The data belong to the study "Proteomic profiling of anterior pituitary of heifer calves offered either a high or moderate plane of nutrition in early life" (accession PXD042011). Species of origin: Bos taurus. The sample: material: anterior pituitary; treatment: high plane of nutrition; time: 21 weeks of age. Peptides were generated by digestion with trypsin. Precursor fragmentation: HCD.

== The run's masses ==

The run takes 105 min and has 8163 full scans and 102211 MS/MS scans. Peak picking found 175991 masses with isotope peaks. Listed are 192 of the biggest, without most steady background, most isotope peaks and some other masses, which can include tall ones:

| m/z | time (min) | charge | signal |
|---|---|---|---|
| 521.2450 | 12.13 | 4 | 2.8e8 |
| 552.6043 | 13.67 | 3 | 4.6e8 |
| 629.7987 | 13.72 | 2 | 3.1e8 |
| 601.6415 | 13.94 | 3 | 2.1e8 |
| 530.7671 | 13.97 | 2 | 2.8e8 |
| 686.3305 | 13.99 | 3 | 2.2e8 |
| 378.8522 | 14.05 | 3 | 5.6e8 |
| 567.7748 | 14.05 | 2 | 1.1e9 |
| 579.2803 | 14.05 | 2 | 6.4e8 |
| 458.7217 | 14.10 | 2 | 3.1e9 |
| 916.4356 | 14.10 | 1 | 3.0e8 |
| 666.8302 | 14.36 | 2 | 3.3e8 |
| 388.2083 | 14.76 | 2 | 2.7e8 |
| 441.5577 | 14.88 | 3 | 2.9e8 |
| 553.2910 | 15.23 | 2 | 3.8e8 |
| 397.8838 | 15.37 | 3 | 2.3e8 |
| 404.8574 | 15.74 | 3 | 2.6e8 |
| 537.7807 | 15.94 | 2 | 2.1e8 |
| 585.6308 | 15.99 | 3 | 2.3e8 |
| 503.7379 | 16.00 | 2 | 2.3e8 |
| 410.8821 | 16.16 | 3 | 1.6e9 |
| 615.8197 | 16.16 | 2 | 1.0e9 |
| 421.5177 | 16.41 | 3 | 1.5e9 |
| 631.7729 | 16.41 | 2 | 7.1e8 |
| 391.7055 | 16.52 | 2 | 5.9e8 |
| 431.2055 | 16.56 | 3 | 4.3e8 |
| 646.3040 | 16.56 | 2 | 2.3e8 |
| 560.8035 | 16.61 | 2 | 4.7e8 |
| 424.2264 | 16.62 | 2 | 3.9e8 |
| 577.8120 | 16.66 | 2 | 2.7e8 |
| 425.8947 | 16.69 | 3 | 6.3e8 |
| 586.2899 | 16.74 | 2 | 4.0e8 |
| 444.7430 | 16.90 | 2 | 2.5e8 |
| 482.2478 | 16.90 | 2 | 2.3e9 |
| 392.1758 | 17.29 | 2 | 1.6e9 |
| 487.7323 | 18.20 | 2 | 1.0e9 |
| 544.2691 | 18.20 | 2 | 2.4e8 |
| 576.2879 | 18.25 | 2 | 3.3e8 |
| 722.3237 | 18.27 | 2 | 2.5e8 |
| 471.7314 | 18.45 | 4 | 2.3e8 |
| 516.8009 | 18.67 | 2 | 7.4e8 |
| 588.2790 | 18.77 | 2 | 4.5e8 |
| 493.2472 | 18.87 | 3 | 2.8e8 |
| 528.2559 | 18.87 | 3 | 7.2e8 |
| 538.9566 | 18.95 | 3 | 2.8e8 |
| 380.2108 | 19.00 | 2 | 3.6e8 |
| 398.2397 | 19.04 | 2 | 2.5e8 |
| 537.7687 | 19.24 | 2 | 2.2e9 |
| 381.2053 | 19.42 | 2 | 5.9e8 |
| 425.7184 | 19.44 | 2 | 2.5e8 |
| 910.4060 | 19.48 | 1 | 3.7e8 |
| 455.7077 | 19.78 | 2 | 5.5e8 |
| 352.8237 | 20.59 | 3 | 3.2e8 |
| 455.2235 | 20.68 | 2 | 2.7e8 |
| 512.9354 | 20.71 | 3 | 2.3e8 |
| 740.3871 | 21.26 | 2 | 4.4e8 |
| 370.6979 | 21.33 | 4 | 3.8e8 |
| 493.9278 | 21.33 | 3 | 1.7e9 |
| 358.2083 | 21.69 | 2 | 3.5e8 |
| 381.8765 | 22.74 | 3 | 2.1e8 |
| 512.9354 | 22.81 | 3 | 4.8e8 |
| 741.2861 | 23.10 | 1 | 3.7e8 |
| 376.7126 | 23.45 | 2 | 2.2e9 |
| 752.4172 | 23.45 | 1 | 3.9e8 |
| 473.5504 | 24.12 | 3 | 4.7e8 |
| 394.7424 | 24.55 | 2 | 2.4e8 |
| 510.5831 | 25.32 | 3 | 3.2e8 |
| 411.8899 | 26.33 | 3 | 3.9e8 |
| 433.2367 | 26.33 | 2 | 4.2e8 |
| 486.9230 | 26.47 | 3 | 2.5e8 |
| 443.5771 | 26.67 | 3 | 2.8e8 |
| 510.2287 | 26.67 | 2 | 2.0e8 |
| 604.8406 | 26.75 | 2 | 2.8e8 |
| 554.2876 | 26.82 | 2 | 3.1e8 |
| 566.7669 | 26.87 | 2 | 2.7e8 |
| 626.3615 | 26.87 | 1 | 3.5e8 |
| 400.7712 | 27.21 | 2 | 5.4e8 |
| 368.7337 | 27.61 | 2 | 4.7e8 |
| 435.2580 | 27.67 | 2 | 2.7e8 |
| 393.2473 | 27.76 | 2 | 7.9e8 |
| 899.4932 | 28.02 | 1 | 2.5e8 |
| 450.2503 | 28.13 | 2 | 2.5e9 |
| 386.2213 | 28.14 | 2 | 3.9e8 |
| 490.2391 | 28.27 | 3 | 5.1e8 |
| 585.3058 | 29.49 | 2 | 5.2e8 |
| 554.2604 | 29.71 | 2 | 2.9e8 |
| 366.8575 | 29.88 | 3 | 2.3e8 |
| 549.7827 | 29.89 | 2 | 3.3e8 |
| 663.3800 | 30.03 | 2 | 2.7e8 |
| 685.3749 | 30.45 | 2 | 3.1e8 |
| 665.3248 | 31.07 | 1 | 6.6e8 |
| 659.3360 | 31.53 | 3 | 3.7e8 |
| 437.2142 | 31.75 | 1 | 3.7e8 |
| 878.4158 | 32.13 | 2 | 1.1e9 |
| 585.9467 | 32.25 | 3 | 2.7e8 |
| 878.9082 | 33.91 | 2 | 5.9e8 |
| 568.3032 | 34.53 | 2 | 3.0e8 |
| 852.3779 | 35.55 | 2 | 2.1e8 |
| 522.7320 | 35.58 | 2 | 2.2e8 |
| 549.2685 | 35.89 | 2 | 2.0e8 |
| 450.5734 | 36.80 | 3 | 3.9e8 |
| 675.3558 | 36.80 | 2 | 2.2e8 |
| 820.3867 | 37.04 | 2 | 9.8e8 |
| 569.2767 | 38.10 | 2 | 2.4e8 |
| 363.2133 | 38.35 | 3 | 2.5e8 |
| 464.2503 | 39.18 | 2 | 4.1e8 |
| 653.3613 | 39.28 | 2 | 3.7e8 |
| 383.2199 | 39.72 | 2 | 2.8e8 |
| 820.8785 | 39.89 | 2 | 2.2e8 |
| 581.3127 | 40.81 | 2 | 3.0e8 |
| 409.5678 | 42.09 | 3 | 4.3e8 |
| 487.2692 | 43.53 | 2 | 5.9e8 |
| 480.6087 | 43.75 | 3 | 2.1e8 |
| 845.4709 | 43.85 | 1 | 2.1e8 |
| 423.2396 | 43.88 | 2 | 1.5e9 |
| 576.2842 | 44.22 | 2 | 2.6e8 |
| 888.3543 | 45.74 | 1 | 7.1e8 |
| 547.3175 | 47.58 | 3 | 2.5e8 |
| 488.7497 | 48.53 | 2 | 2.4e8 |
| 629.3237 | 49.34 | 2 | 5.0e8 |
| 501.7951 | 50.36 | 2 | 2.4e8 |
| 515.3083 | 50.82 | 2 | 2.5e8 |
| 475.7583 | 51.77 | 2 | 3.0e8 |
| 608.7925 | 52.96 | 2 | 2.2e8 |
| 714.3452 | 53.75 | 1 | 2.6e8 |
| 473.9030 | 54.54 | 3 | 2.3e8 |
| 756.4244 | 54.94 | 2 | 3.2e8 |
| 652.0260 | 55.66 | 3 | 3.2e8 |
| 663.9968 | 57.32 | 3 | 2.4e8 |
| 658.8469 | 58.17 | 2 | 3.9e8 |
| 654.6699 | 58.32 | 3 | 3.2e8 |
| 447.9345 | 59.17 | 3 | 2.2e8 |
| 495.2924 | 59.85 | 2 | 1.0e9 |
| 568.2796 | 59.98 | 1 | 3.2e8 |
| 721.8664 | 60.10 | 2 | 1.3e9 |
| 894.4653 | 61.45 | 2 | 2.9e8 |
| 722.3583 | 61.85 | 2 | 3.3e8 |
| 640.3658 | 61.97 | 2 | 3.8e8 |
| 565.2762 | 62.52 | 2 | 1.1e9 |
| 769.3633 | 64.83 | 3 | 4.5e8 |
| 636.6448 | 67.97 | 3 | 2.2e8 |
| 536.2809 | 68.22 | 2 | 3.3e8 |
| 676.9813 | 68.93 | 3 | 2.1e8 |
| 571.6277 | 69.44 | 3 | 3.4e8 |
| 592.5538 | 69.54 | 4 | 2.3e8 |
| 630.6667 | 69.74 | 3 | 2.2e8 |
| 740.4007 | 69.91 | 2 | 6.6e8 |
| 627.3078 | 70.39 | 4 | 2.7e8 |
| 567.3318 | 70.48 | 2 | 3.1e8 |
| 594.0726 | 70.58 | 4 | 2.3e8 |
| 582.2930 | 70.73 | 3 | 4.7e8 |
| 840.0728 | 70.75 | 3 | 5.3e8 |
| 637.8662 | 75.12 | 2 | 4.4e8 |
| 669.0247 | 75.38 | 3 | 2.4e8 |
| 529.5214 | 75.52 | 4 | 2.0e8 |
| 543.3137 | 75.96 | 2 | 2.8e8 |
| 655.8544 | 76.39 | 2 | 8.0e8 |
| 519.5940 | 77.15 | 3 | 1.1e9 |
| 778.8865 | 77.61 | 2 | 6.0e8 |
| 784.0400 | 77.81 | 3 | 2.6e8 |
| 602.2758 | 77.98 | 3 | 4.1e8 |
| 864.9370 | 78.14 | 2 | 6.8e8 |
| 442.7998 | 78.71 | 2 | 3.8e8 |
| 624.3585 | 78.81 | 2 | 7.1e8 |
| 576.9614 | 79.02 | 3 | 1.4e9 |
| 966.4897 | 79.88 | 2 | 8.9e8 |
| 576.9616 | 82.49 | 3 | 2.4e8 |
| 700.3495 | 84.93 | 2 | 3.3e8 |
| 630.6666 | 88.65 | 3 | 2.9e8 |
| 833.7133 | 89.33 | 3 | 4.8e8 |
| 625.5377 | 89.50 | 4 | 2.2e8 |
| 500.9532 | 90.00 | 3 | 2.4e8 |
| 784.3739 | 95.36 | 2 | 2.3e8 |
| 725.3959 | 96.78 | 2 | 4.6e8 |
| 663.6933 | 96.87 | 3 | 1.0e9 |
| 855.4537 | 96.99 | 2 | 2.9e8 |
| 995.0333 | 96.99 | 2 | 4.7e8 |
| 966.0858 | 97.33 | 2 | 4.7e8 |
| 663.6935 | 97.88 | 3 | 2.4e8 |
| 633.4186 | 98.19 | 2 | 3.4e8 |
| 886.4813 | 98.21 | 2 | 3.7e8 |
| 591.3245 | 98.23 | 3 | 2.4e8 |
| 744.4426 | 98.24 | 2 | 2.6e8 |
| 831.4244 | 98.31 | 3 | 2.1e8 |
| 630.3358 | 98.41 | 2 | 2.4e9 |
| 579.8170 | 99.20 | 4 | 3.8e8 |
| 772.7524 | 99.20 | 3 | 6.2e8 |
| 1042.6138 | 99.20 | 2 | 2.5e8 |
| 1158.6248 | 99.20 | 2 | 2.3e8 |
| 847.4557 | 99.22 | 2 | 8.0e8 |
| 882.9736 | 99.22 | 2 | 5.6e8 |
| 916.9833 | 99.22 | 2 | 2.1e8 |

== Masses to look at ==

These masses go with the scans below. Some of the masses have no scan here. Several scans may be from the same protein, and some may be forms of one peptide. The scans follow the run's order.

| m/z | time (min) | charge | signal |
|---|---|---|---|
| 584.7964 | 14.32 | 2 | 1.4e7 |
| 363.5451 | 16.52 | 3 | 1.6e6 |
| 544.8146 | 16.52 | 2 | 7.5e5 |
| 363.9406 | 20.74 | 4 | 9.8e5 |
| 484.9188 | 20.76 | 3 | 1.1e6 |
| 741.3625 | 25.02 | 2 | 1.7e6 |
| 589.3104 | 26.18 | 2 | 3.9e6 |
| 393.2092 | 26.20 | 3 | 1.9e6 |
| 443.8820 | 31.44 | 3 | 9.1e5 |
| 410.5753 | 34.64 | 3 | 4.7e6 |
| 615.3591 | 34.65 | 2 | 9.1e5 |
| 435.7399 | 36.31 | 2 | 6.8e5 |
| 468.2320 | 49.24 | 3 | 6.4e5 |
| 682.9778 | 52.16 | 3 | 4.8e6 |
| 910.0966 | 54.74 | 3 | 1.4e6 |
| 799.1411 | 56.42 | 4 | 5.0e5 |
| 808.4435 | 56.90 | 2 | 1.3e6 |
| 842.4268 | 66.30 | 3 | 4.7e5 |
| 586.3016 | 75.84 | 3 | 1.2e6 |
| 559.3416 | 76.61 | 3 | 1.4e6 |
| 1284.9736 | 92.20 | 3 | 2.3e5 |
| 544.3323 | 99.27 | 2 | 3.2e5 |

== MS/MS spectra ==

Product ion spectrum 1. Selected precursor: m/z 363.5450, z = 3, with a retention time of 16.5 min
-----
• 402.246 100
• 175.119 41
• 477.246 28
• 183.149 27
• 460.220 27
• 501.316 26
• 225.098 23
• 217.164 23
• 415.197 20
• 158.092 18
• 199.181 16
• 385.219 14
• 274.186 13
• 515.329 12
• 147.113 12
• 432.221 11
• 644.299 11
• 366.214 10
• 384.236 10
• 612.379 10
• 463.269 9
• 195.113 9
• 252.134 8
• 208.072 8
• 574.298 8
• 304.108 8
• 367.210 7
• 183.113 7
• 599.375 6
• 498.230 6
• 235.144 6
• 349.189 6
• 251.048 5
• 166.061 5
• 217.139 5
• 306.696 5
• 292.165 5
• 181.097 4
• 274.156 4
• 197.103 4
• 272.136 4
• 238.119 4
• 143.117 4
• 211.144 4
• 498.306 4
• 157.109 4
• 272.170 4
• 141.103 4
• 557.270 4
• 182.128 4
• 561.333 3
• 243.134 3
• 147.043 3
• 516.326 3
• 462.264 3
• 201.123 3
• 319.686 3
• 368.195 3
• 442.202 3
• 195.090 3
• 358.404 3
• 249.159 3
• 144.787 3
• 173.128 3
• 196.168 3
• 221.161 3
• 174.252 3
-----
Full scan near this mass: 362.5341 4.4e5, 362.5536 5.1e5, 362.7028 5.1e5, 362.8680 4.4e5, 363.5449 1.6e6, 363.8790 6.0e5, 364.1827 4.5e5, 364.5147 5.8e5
First choice: KYGQPIQVR, 99%
From: Heat shock 70 kDa protein 4L (HSPA4L, A0A3Q1M7L5)
Peak assignments: 402.246 [y_3], 175.119 [y_1], 477.246 [b_4], 183.149 [int(PI-CO)], 460.220 [b_4-NH3], 158.092 [y_1-NH3], 385.219 [y_3-NH3], 274.186 [y_2], 515.329 [y_4], 384.236 [y_3-H2O], 612.379 [y_5], 574.298 [b_5], 349.189 [b_3], 306.696 [y_5²⁺], 292.165 [b_2], 274.156 [b_2-H2O], 211.144 [int(PI)], 498.306 [y_4-NH3], 157.109 [y_1-H2O], 557.270 [b_5-NH3]

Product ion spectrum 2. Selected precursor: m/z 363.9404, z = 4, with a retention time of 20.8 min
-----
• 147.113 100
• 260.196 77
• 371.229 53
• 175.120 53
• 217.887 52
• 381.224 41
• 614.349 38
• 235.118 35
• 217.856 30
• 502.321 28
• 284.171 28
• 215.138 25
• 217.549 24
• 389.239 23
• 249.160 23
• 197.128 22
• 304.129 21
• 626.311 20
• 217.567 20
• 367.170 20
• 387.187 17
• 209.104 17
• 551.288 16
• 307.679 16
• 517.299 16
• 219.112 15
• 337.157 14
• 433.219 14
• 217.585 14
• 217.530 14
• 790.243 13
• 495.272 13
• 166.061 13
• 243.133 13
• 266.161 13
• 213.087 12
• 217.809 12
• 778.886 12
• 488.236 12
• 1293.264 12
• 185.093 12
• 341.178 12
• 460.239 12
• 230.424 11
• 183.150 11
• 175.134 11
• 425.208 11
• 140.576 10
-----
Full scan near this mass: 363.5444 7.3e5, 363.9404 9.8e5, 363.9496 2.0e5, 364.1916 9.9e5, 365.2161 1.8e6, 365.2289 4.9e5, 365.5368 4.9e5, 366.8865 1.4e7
First choice: TQHAILYMNPHK, 99%
From: ATP-dependent RNA helicase DHX29 (DHX29, E1B9N7)
Peak assignments: 147.113 [y_1], 381.224 [y_3], 284.171 [y_2], 626.311 [y_5], 367.170 [b_3], 551.288 [b_5], 495.272 [y_4], 266.161 [y_2-H2O], 213.087 [b_2-NH3]

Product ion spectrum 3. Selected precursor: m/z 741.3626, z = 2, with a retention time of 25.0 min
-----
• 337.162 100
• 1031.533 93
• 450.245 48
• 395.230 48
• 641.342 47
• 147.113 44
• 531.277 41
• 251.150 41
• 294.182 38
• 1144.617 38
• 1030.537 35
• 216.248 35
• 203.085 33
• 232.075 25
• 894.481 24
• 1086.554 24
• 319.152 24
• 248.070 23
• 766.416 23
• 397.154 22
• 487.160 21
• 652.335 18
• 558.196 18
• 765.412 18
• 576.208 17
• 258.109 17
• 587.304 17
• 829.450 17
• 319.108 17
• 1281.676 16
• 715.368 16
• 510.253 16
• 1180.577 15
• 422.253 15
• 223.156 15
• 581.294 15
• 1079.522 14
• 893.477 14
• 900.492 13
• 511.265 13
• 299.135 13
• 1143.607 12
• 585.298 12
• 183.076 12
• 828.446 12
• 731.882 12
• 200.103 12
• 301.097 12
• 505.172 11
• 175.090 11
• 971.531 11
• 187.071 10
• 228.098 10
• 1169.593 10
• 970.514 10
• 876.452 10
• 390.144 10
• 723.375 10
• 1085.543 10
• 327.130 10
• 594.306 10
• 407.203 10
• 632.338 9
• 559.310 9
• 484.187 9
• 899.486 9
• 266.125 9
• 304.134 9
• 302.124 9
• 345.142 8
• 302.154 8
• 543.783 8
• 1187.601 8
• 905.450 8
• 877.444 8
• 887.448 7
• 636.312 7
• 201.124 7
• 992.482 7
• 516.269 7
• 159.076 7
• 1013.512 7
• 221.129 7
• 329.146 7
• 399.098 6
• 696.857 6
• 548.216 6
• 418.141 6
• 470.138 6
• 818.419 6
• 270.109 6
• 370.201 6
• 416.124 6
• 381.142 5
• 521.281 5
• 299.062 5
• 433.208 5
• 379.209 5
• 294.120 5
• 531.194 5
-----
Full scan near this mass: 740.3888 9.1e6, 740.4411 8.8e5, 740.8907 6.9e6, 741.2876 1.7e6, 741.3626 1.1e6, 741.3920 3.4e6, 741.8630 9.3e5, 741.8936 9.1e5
First choice: MAVTSSSSSIPSAEK, 90%
From: Myosin phosphatase Rho-interacting protein (M-RIP, A7Z032)
Peak assignments: 147.113 [y_1], 531.277 [y_5], 203.085 [b_2], 1180.577 [y_12], 1079.522 [y_11], 175.090 [a_2], 302.154 [b_3], 905.450 [y_9], 887.448 [y_9-H2O], 992.482 [y_10], 818.419 [y_8]

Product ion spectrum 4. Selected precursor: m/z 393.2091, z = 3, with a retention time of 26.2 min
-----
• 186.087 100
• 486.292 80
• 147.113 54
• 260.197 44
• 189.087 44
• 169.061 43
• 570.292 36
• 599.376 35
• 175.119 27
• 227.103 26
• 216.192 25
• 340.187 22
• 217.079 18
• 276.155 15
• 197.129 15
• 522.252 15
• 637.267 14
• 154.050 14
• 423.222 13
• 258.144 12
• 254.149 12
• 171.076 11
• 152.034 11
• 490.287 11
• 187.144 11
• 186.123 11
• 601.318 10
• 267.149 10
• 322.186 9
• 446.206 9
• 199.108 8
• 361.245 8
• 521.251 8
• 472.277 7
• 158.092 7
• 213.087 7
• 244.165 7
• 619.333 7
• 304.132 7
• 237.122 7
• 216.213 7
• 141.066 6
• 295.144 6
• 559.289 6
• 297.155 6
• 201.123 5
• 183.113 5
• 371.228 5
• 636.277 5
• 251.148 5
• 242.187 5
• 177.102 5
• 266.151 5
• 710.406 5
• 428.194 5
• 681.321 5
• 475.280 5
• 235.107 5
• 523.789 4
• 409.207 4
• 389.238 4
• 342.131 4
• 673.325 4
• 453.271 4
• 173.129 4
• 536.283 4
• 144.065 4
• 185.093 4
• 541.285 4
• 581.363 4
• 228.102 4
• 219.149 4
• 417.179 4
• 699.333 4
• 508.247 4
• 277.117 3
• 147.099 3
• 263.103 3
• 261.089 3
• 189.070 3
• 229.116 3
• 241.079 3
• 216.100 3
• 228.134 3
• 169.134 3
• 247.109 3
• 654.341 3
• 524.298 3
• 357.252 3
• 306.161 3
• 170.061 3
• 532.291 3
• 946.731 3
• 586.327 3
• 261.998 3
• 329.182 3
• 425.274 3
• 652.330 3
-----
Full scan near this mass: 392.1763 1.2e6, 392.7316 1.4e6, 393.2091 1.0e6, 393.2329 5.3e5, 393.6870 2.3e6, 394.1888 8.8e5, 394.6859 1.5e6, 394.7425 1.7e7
First choice: GKMELEETIK, 99%
From: NADH dehydrogenase [ubiquinone] 1 alpha subcomplex subunit 6 (NDUFA6, Q02366)
Peak assignments: 147.113 [y_1], 260.197 [y_2], 490.287 [y_4], 186.123 [b_2], 601.318 [y_5-H2O], 446.206 [b_4], 361.245 [y_3], 472.277 [y_4-H2O], 619.333 [y_5], 559.289 [b_5], 242.187 [y_2-H2O], 428.194 [b_4-H2O], 541.285 [b_5-H2O]

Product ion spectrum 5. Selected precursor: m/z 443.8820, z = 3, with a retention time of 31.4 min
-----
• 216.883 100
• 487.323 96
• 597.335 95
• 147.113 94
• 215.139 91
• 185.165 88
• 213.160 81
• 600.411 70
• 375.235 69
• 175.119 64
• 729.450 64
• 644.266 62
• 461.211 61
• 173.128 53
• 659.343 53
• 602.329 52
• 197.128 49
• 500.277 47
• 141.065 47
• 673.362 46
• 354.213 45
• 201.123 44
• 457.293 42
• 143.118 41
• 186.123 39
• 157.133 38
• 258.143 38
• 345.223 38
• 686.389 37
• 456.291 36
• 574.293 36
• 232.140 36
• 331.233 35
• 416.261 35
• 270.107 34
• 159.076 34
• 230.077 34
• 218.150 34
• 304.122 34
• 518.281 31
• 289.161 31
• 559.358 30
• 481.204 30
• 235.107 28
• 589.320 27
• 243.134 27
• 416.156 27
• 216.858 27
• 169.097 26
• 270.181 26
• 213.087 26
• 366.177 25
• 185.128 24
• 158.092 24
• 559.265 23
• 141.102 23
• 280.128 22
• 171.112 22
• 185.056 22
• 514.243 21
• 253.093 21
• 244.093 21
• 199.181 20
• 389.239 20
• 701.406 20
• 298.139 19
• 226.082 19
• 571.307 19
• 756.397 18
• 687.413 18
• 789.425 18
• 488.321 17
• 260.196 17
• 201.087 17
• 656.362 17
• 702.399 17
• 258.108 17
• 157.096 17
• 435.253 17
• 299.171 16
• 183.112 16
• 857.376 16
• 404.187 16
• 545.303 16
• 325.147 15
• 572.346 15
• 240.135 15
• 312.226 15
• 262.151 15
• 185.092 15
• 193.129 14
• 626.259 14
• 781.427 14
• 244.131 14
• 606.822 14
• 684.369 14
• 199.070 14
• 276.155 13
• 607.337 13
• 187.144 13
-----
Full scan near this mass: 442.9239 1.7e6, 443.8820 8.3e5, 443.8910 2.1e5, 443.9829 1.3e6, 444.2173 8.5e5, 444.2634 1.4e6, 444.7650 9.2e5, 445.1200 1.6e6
First choice: YDHLDPAEIEK, 90%
From: Heat shock 70 kDa protein 4L (HSPA4L, A0A3Q1M7L5)
Peak assignments: 147.113 [y_1], 644.266 [b_5], 258.143 [y_2-H2O], 518.281 [y_4], 589.320 [y_5], 416.156 [b_3], 389.239 [y_3], 571.307 [y_5-H2O], 626.259 [b_5-H2O], 276.155 [y_2]

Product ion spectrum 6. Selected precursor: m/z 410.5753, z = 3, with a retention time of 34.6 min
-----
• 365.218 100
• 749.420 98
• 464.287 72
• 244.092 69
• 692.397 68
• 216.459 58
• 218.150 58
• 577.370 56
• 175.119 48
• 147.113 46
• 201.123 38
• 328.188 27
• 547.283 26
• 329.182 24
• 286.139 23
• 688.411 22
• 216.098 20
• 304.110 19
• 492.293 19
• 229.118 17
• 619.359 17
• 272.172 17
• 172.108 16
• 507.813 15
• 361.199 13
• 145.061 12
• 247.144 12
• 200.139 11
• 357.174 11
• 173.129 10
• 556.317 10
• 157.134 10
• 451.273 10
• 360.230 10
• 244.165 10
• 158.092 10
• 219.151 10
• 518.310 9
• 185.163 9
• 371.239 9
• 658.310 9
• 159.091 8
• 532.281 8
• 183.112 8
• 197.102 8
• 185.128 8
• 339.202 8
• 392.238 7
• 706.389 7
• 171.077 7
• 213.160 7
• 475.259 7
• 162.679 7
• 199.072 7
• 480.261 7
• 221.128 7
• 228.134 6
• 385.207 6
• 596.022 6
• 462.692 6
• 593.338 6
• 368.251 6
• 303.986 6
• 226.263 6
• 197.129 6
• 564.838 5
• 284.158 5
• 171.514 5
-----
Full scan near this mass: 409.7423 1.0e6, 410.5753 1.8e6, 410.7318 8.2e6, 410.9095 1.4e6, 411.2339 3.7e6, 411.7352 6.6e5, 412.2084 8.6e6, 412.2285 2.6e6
First choice: TNIGRPVAFVR, 99%
From: SRA stem-loop-interacting RNA-binding protein, mitochondrial (SLIRP, Q32P59)
Peak assignments: 175.119 [y_1], 329.182 [b_3], 688.411 [y_6], 216.098 [b_2], 492.293 [y_4], 507.813 [y_9²⁺], 361.199 [b_7-NH3²⁺], 556.317 [y_10-NH3²⁺], 451.273 [y_8²⁺], 158.092 [y_1-NH3], 199.072 [b_2-NH3], 564.838 [y_10²⁺]
Likely interfering peptide: AGDLVFAK [z=2] - 147.113 [y_1], 218.150 [y_2], 244.092 [b_3], 357.174 [b_4], 365.218 [y_3], 464.287 [y_4], 577.370 [y_5], 692.397 [y_6], 749.420 [y_7]

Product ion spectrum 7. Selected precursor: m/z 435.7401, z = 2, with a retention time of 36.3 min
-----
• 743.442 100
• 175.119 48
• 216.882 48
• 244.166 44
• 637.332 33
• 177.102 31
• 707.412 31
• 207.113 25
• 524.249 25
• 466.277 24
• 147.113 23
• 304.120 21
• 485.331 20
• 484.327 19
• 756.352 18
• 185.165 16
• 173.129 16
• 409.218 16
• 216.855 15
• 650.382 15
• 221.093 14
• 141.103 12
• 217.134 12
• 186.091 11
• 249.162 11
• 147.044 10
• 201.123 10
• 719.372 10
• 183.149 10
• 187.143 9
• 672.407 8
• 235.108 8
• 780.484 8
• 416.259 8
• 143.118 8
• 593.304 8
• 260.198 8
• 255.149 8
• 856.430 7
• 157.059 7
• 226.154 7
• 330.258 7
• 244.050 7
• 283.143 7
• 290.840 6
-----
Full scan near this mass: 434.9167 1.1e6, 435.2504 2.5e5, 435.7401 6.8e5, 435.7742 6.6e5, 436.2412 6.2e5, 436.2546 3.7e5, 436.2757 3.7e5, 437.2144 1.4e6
First choice: YGAATFIK, 75%
From: Pregnancy zone protein (LOC506828, F1MJK3), if the peptide is right
Peak assignments: 707.412 [y_7], 147.113 [y_1], 221.093 [b_2], 260.198 [y_2]

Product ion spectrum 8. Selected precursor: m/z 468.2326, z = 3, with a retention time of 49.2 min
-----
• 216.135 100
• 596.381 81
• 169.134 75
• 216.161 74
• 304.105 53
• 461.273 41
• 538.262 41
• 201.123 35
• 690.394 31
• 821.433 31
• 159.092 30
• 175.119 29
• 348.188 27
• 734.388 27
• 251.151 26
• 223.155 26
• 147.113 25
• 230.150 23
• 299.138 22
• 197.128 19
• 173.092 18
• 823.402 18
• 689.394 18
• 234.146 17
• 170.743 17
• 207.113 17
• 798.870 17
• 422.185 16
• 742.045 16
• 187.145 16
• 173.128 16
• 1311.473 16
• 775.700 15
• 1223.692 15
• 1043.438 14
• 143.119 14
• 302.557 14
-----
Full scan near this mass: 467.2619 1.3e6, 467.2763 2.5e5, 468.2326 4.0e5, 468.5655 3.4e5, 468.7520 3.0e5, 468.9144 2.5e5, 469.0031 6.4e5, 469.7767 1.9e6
First choice: HISEAMSWLNSK, 99%
From: Heat shock 70 kDa protein 4L (HSPA4L, A0A3Q1M7L5)
Peak assignments: 216.135 [y_2-H2O], 461.273 [y_4], 538.262 [b_5], 159.092 [imm W], 348.188 [y_3], 734.388 [y_6], 251.151 [b_2], 223.155 [a_2], 147.113 [y_1], 234.146 [y_2]

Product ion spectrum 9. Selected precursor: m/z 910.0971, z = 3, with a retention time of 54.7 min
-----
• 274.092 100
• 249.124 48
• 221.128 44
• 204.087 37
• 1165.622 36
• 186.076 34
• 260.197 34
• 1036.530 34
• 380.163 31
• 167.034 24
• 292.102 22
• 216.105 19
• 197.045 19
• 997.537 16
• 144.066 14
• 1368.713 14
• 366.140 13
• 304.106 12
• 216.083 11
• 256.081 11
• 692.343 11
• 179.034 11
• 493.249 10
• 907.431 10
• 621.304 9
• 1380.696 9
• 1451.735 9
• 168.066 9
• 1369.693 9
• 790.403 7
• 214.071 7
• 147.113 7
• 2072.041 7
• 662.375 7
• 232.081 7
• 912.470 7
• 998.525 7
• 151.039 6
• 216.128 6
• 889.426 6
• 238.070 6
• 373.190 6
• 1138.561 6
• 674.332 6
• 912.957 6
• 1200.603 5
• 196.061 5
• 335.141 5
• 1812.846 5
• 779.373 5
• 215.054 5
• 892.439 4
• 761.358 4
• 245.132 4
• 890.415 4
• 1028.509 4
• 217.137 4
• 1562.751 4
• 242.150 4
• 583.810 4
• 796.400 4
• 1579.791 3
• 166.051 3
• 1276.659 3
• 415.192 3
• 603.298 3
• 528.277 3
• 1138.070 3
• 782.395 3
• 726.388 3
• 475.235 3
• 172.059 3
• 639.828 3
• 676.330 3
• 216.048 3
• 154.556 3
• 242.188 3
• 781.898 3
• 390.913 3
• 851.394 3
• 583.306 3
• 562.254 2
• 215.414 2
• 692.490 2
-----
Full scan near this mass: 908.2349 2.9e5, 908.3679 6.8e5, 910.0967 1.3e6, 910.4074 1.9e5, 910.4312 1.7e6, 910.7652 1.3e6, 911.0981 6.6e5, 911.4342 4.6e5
First choice: TFMLQASQPAPTHSSLDIK with O-linked sugar of composition HexNAc1Hex1NeuAc1 (+656.228 Da) (unlocalised), 90%
From: Inter-alpha-trypsin inhibitor heavy chain H1 (ITIH1, Q0VCM5)
Peak assignments: 274.092 [NeuAc-H2O], 249.124 [b_2], 221.128 [a_2], 204.087 [HexNAc], 1165.622 [y_11], 186.076 [HexNAc-H2O], 260.197 [y_2], 1036.530 [Y0²⁺], 380.163 [b_3], 292.102 [NeuAc], 997.537 [y_9], 144.066 [HexNAc fragment], 366.140 [HexHexNAc], 692.343 [b_6], 493.249 [b_4], 907.431 [b_8], 621.304 [b_5], 1380.696 [y_13], 1451.735 [y_14], 168.066 [HexNAc-2H2O], 790.403 [y_15²⁺], 147.113 [y_1], 2072.041 [Y0], 662.375 [y_6], 912.470 [y_17²⁺], 889.426 [b_8-H2O], 373.190 [int(MLQ)], 674.332 [b_6-H2O], 1812.846 [b_17], 779.373 [b_7], 761.358 [b_7-H2O], 245.132 [int(ML)], 890.415 [b_8-NH3], 217.137 [int(ML-CO)], 1562.751 [y_15-NH3], 242.150 [int(LQ)], 583.810 [y_11²⁺ iso1], 1579.791 [y_15], 1276.659 [y_12-NH3], 415.192 [int(QASQ)], 603.298 [b_5-H2O], 1138.070 [Y1²⁺], 782.395 [y_7-NH3], 726.388 [y_14²⁺], 475.235 [b_4-H2O], 242.188 [y_2-H2O], 781.898 [y_15-NH3²⁺], 583.306 [y_11²⁺]

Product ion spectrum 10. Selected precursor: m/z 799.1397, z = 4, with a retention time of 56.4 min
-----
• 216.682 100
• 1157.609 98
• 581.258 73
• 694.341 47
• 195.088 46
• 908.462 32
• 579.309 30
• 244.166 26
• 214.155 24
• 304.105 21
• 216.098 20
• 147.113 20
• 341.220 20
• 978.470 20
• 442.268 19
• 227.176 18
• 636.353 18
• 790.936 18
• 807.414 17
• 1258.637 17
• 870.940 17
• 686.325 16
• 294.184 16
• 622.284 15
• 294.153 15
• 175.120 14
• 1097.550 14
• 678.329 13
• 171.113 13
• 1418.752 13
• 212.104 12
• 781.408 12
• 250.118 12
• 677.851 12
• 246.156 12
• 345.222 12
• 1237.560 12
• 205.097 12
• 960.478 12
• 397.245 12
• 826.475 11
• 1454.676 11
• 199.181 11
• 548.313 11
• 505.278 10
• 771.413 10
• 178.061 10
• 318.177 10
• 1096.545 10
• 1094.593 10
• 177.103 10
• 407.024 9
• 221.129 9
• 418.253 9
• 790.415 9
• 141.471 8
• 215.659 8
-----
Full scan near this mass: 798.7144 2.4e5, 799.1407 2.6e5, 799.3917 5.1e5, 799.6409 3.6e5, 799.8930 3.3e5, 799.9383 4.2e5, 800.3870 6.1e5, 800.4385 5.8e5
First choice: GHVLFRPTVSQQQTC[+57.0215]PTC[+57.0215]STTLLN[+0.9840]GDFK, 85%
From: Inter-alpha-trypsin inhibitor heavy chain H1 (ITIH1, Q0VCM5)
Peak assignments: 581.258 [y_5], 694.341 [y_6], 195.088 [b_2], 908.462 [y_8], 147.113 [y_1], 807.414 [y_7], 294.184 [y_2], 294.153 [b_3], 781.408 [b_14-H2O²⁺], 960.478 [b_17-H2O²⁺], 1454.676 [y_13], 1096.545 [y_10], 1094.593 [b_10], 790.415 [b_14²⁺]

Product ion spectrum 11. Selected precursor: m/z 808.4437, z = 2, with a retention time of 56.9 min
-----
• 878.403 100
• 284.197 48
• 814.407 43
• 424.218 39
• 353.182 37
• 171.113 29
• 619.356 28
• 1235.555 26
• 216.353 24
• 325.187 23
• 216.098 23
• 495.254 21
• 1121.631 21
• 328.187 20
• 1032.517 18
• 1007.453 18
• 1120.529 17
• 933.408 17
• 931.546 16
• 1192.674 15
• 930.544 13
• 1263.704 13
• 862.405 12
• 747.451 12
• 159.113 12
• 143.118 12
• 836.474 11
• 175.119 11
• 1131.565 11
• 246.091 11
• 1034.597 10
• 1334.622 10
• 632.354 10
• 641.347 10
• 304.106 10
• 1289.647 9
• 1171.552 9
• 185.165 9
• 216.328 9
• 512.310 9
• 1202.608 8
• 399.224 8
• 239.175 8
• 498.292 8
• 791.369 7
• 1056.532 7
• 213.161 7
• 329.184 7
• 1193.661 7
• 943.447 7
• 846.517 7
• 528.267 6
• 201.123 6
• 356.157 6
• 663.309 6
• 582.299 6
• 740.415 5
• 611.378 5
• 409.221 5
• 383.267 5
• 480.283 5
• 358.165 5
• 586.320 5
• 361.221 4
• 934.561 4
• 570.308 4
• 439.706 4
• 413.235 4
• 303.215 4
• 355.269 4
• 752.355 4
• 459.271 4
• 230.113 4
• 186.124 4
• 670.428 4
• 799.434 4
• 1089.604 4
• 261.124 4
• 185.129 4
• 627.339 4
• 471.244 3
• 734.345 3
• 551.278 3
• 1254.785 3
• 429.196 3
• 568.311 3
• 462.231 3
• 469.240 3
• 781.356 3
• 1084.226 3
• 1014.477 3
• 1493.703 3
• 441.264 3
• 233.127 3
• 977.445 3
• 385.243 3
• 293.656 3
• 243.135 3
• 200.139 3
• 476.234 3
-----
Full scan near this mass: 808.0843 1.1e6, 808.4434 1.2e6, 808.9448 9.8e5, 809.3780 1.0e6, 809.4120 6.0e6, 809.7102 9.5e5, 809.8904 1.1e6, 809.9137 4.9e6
First choice: [-17.0265]-QAAVAASTSVKPIFSR, 99%
From: NADH dehydrogenase [ubiquinone] 1 alpha subcomplex subunit 6 (NDUFA6, Q02366)
Peak assignments: 424.218 [b_5], 353.182 [b_4], 619.356 [y_5], 325.187 [a_4], 495.254 [b_6], 1121.631 [y_10], 1192.674 [y_11], 1263.704 [y_12], 747.451 [y_6], 175.119 [y_1], 1034.597 [y_9], 632.354 [y_12²⁺], 329.184 [int(VAAS)], 846.517 [y_7], 409.221 [y_3], 752.355 [b_9-H2O], 230.113 [int(AAS)], 799.434 [p-H2O²⁺]

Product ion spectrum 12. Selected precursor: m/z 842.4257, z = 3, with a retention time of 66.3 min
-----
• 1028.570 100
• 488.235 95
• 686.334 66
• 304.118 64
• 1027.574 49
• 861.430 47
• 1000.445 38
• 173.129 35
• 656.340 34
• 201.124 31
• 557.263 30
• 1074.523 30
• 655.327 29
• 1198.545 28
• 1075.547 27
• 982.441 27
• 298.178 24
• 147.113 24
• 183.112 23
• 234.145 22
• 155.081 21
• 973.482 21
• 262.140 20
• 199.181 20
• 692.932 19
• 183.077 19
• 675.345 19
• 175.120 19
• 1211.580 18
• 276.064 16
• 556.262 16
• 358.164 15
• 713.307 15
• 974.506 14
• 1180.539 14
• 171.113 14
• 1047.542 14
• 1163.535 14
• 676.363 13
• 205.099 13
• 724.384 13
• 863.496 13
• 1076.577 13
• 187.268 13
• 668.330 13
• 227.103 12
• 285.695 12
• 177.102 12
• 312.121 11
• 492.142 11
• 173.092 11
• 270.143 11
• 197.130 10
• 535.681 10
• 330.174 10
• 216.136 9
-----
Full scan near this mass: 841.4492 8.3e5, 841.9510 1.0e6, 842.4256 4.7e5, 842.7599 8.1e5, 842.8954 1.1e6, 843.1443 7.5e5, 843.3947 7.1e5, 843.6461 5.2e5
First choice: VTSSGPVINHGSWQTISVEELER, 90%
From: Growth arrest-specific protein 6 (GAS6, A0A3Q1MAA6)
Peak assignments: 861.430 [y_7], 173.129 [a_2], 201.124 [b_2], 1075.547 [y_9], 183.112 [b_2-H2O], 175.120 [y_1], 974.506 [y_8], 1047.542 [y_18²⁺], 270.143 [b_3-H2O]
Likely interfering peptide: TPVEEVPAAIAPFQGR [z=2] - 298.178 [b_3], 556.262 [b_5], 655.327 [b_6], 1027.574 [y_10]

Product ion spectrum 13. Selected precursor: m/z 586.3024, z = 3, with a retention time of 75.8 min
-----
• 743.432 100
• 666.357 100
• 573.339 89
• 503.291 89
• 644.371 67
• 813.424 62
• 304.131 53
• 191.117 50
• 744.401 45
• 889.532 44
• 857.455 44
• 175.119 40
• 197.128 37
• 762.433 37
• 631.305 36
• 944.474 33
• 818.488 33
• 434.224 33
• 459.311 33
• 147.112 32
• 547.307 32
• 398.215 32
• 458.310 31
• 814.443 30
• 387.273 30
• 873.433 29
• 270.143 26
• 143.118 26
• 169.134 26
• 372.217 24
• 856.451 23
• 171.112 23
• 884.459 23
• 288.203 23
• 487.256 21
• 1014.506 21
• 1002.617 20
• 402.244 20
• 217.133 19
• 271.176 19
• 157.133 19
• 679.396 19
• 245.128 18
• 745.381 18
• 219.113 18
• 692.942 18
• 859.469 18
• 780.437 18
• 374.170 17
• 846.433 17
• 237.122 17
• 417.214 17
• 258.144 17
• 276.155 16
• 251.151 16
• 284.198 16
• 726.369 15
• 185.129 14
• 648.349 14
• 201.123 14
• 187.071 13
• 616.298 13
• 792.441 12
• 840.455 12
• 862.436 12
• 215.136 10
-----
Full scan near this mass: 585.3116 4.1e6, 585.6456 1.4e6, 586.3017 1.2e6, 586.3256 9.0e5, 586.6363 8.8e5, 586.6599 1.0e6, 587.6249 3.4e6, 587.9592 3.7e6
First choice: KEPFELEAFYTNLR, 99%
From: Heat shock 70 kDa protein 4L (HSPA4L, A0A3Q1M7L5)
Peak assignments: 666.357 [y_5], 503.291 [y_4], 813.424 [y_6], 744.401 [b_6], 175.119 [y_1], 631.305 [b_5], 944.474 [b_8], 434.224 [y_7-NH3²⁺], 398.215 [y_6-H2O²⁺], 873.433 [b_7], 884.459 [y_7], 288.203 [y_2], 487.256 [int(PFEL)], 402.244 [y_3], 271.176 [y_2-NH3], 374.170 [int(EPF)], 258.144 [b_2], 726.369 [b_6-H2O], 648.349 [y_5-H2O], 616.298 [int(PFELE)]

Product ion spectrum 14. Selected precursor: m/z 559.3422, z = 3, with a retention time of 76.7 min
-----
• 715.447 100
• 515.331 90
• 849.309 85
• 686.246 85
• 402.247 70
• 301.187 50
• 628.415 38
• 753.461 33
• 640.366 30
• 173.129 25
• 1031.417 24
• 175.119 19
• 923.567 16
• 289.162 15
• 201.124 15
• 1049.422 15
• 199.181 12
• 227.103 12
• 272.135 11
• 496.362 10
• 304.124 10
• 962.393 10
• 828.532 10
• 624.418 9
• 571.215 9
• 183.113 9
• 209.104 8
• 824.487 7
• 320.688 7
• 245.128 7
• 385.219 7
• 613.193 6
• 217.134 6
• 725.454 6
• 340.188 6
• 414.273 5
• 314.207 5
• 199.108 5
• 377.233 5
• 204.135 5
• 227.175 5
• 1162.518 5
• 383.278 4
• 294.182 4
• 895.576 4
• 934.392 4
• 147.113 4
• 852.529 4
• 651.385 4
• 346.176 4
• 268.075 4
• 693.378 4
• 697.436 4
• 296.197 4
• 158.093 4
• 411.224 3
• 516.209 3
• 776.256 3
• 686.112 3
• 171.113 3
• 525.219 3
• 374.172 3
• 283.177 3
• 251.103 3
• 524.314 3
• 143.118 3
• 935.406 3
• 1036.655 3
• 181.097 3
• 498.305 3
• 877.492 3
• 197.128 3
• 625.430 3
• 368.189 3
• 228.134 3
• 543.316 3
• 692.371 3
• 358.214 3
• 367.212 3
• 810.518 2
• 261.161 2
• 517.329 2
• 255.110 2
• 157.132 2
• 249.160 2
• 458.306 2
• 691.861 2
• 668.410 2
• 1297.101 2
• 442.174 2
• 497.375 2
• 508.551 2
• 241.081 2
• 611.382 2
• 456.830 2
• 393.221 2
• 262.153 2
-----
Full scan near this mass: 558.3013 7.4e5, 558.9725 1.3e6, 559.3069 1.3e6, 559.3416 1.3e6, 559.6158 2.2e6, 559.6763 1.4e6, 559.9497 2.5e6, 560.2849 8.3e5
First choice: RLLLQEVALPEIPGK, 99%
From: Pregnancy zone protein (LOC506828, F1MJK3)
Peak assignments: 301.187 [y_3], 753.461 [b_6], 640.366 [y_6], 923.567 [b_8], 496.362 [b_4], 624.418 [b_5], 824.487 [y_8], 320.688 [y_6²⁺], 414.273 [y_4], 377.233 [b_6²⁺], 204.135 [y_2], 383.278 [b_3], 895.576 [a_8], 147.113 [y_1], 852.529 [b_7], 283.177 [y_3-H2O], 1036.655 [b_9], 543.316 [y_5]

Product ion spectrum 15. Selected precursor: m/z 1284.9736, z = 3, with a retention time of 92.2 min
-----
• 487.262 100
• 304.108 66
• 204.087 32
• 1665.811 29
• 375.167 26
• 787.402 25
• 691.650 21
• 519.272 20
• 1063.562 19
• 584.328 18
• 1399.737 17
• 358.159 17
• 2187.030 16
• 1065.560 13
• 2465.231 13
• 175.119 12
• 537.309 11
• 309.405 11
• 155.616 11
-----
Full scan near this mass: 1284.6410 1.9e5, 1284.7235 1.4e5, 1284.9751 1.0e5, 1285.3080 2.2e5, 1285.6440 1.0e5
First choice: ELDILLQDTTKEPSDLPYNPQETFYINSVPNTR picked at isotope +2, 90%
From: Charged multivesicular body protein 7 (CHMP7, A6H704)
Peak assignments: 487.262 [y_4], 1665.811 [y_14], 375.167 [int(PYN)], 787.402 [y_7], 1063.562 [y_9], 584.328 [b_5], 1399.737 [b_12], 358.159 [b_3], 175.119 [y_1]

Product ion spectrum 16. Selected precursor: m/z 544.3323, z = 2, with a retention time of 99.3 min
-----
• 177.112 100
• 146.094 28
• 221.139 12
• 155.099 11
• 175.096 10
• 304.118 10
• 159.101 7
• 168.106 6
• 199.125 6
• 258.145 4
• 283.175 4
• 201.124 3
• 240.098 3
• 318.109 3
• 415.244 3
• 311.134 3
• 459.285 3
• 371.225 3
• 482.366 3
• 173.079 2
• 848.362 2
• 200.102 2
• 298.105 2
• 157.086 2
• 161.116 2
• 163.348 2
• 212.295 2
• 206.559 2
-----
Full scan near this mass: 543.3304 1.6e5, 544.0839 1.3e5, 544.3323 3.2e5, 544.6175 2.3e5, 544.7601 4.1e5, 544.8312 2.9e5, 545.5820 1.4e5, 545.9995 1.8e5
First choice: unassigned

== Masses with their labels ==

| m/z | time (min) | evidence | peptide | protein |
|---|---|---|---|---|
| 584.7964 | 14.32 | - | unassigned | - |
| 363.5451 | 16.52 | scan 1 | KYGQPIQVR | HSPA4L |
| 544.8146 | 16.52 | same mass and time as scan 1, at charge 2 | KYGQPIQVR | HSPA4L |
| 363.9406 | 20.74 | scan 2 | TQHAILYMNPHK | DHX29 |
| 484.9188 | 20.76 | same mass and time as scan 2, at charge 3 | TQHAILYMNPHK | DHX29 |
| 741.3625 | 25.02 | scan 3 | MAVTSSSSSIPSAEK | M-RIP |
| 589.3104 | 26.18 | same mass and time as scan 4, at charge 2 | GKMELEETIK | NDUFA6 |
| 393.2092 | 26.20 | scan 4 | GKMELEETIK | NDUFA6 |
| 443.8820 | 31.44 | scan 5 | YDHLDPAEIEK | HSPA4L |
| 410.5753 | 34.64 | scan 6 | TNIGRPVAFVR | SLIRP |
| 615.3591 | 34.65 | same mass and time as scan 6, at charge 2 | TNIGRPVAFVR | SLIRP |
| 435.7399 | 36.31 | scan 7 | YGAATFIK (uncertain) | Pregnancy zone protein (F1MJK3), if the peptide is right |
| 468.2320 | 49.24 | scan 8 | HISEAMSWLNSK | HSPA4L |
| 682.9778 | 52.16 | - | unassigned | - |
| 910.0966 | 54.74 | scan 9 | TFMLQASQPAPTHSSLDIK with O-linked sugar of composition HexNAc1Hex1NeuAc1 (+656.228 Da); the site is not settled | ITIH1 |
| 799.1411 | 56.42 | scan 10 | GHVLFRPTVSQQQTC[+57.0215]PTC[+57.0215]STTLLN[+0.9840]GDFK | ITIH1 |
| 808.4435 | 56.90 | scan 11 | [-17.0265]-QAAVAASTSVKPIFSR | NDUFA6 |
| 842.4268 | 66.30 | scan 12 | VTSSGPVINHGSWQTISVEELER | GAS6 |
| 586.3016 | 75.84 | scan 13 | KEPFELEAFYTNLR | HSPA4L |
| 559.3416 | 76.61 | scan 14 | RLLLQEVALPEIPGK | Pregnancy zone protein (F1MJK3) |
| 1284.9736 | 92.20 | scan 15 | ELDILLQDTTKEPSDLPYNPQETFYINSVPNTR picked at isotope +2 | CHMP7 |
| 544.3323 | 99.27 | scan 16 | unassigned | - |

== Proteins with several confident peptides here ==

- Scans 1, 5, 8 and 13: 4 peptides of Heat shock 70 kDa protein 4L (HSPA4L, A0A3Q1M7L5). These scans cover residues 620-633, 867-875, 910-920 and 924-935 of its 1023 residues.
- Scans 4 and 11: 2 peptides of NADH dehydrogenase [ubiquinone] 1 alpha subcomplex subunit 6 (NDUFA6, Q02366). These scans cover residues 8-23 and 86-95 of its 128 residues.
- Scans 9 and 10: 2 peptides of Inter-alpha-trypsin inhibitor heavy chain H1 (ITIH1, Q0VCM5). These scans cover residues 225-252 and 637-655 of its 906 residues.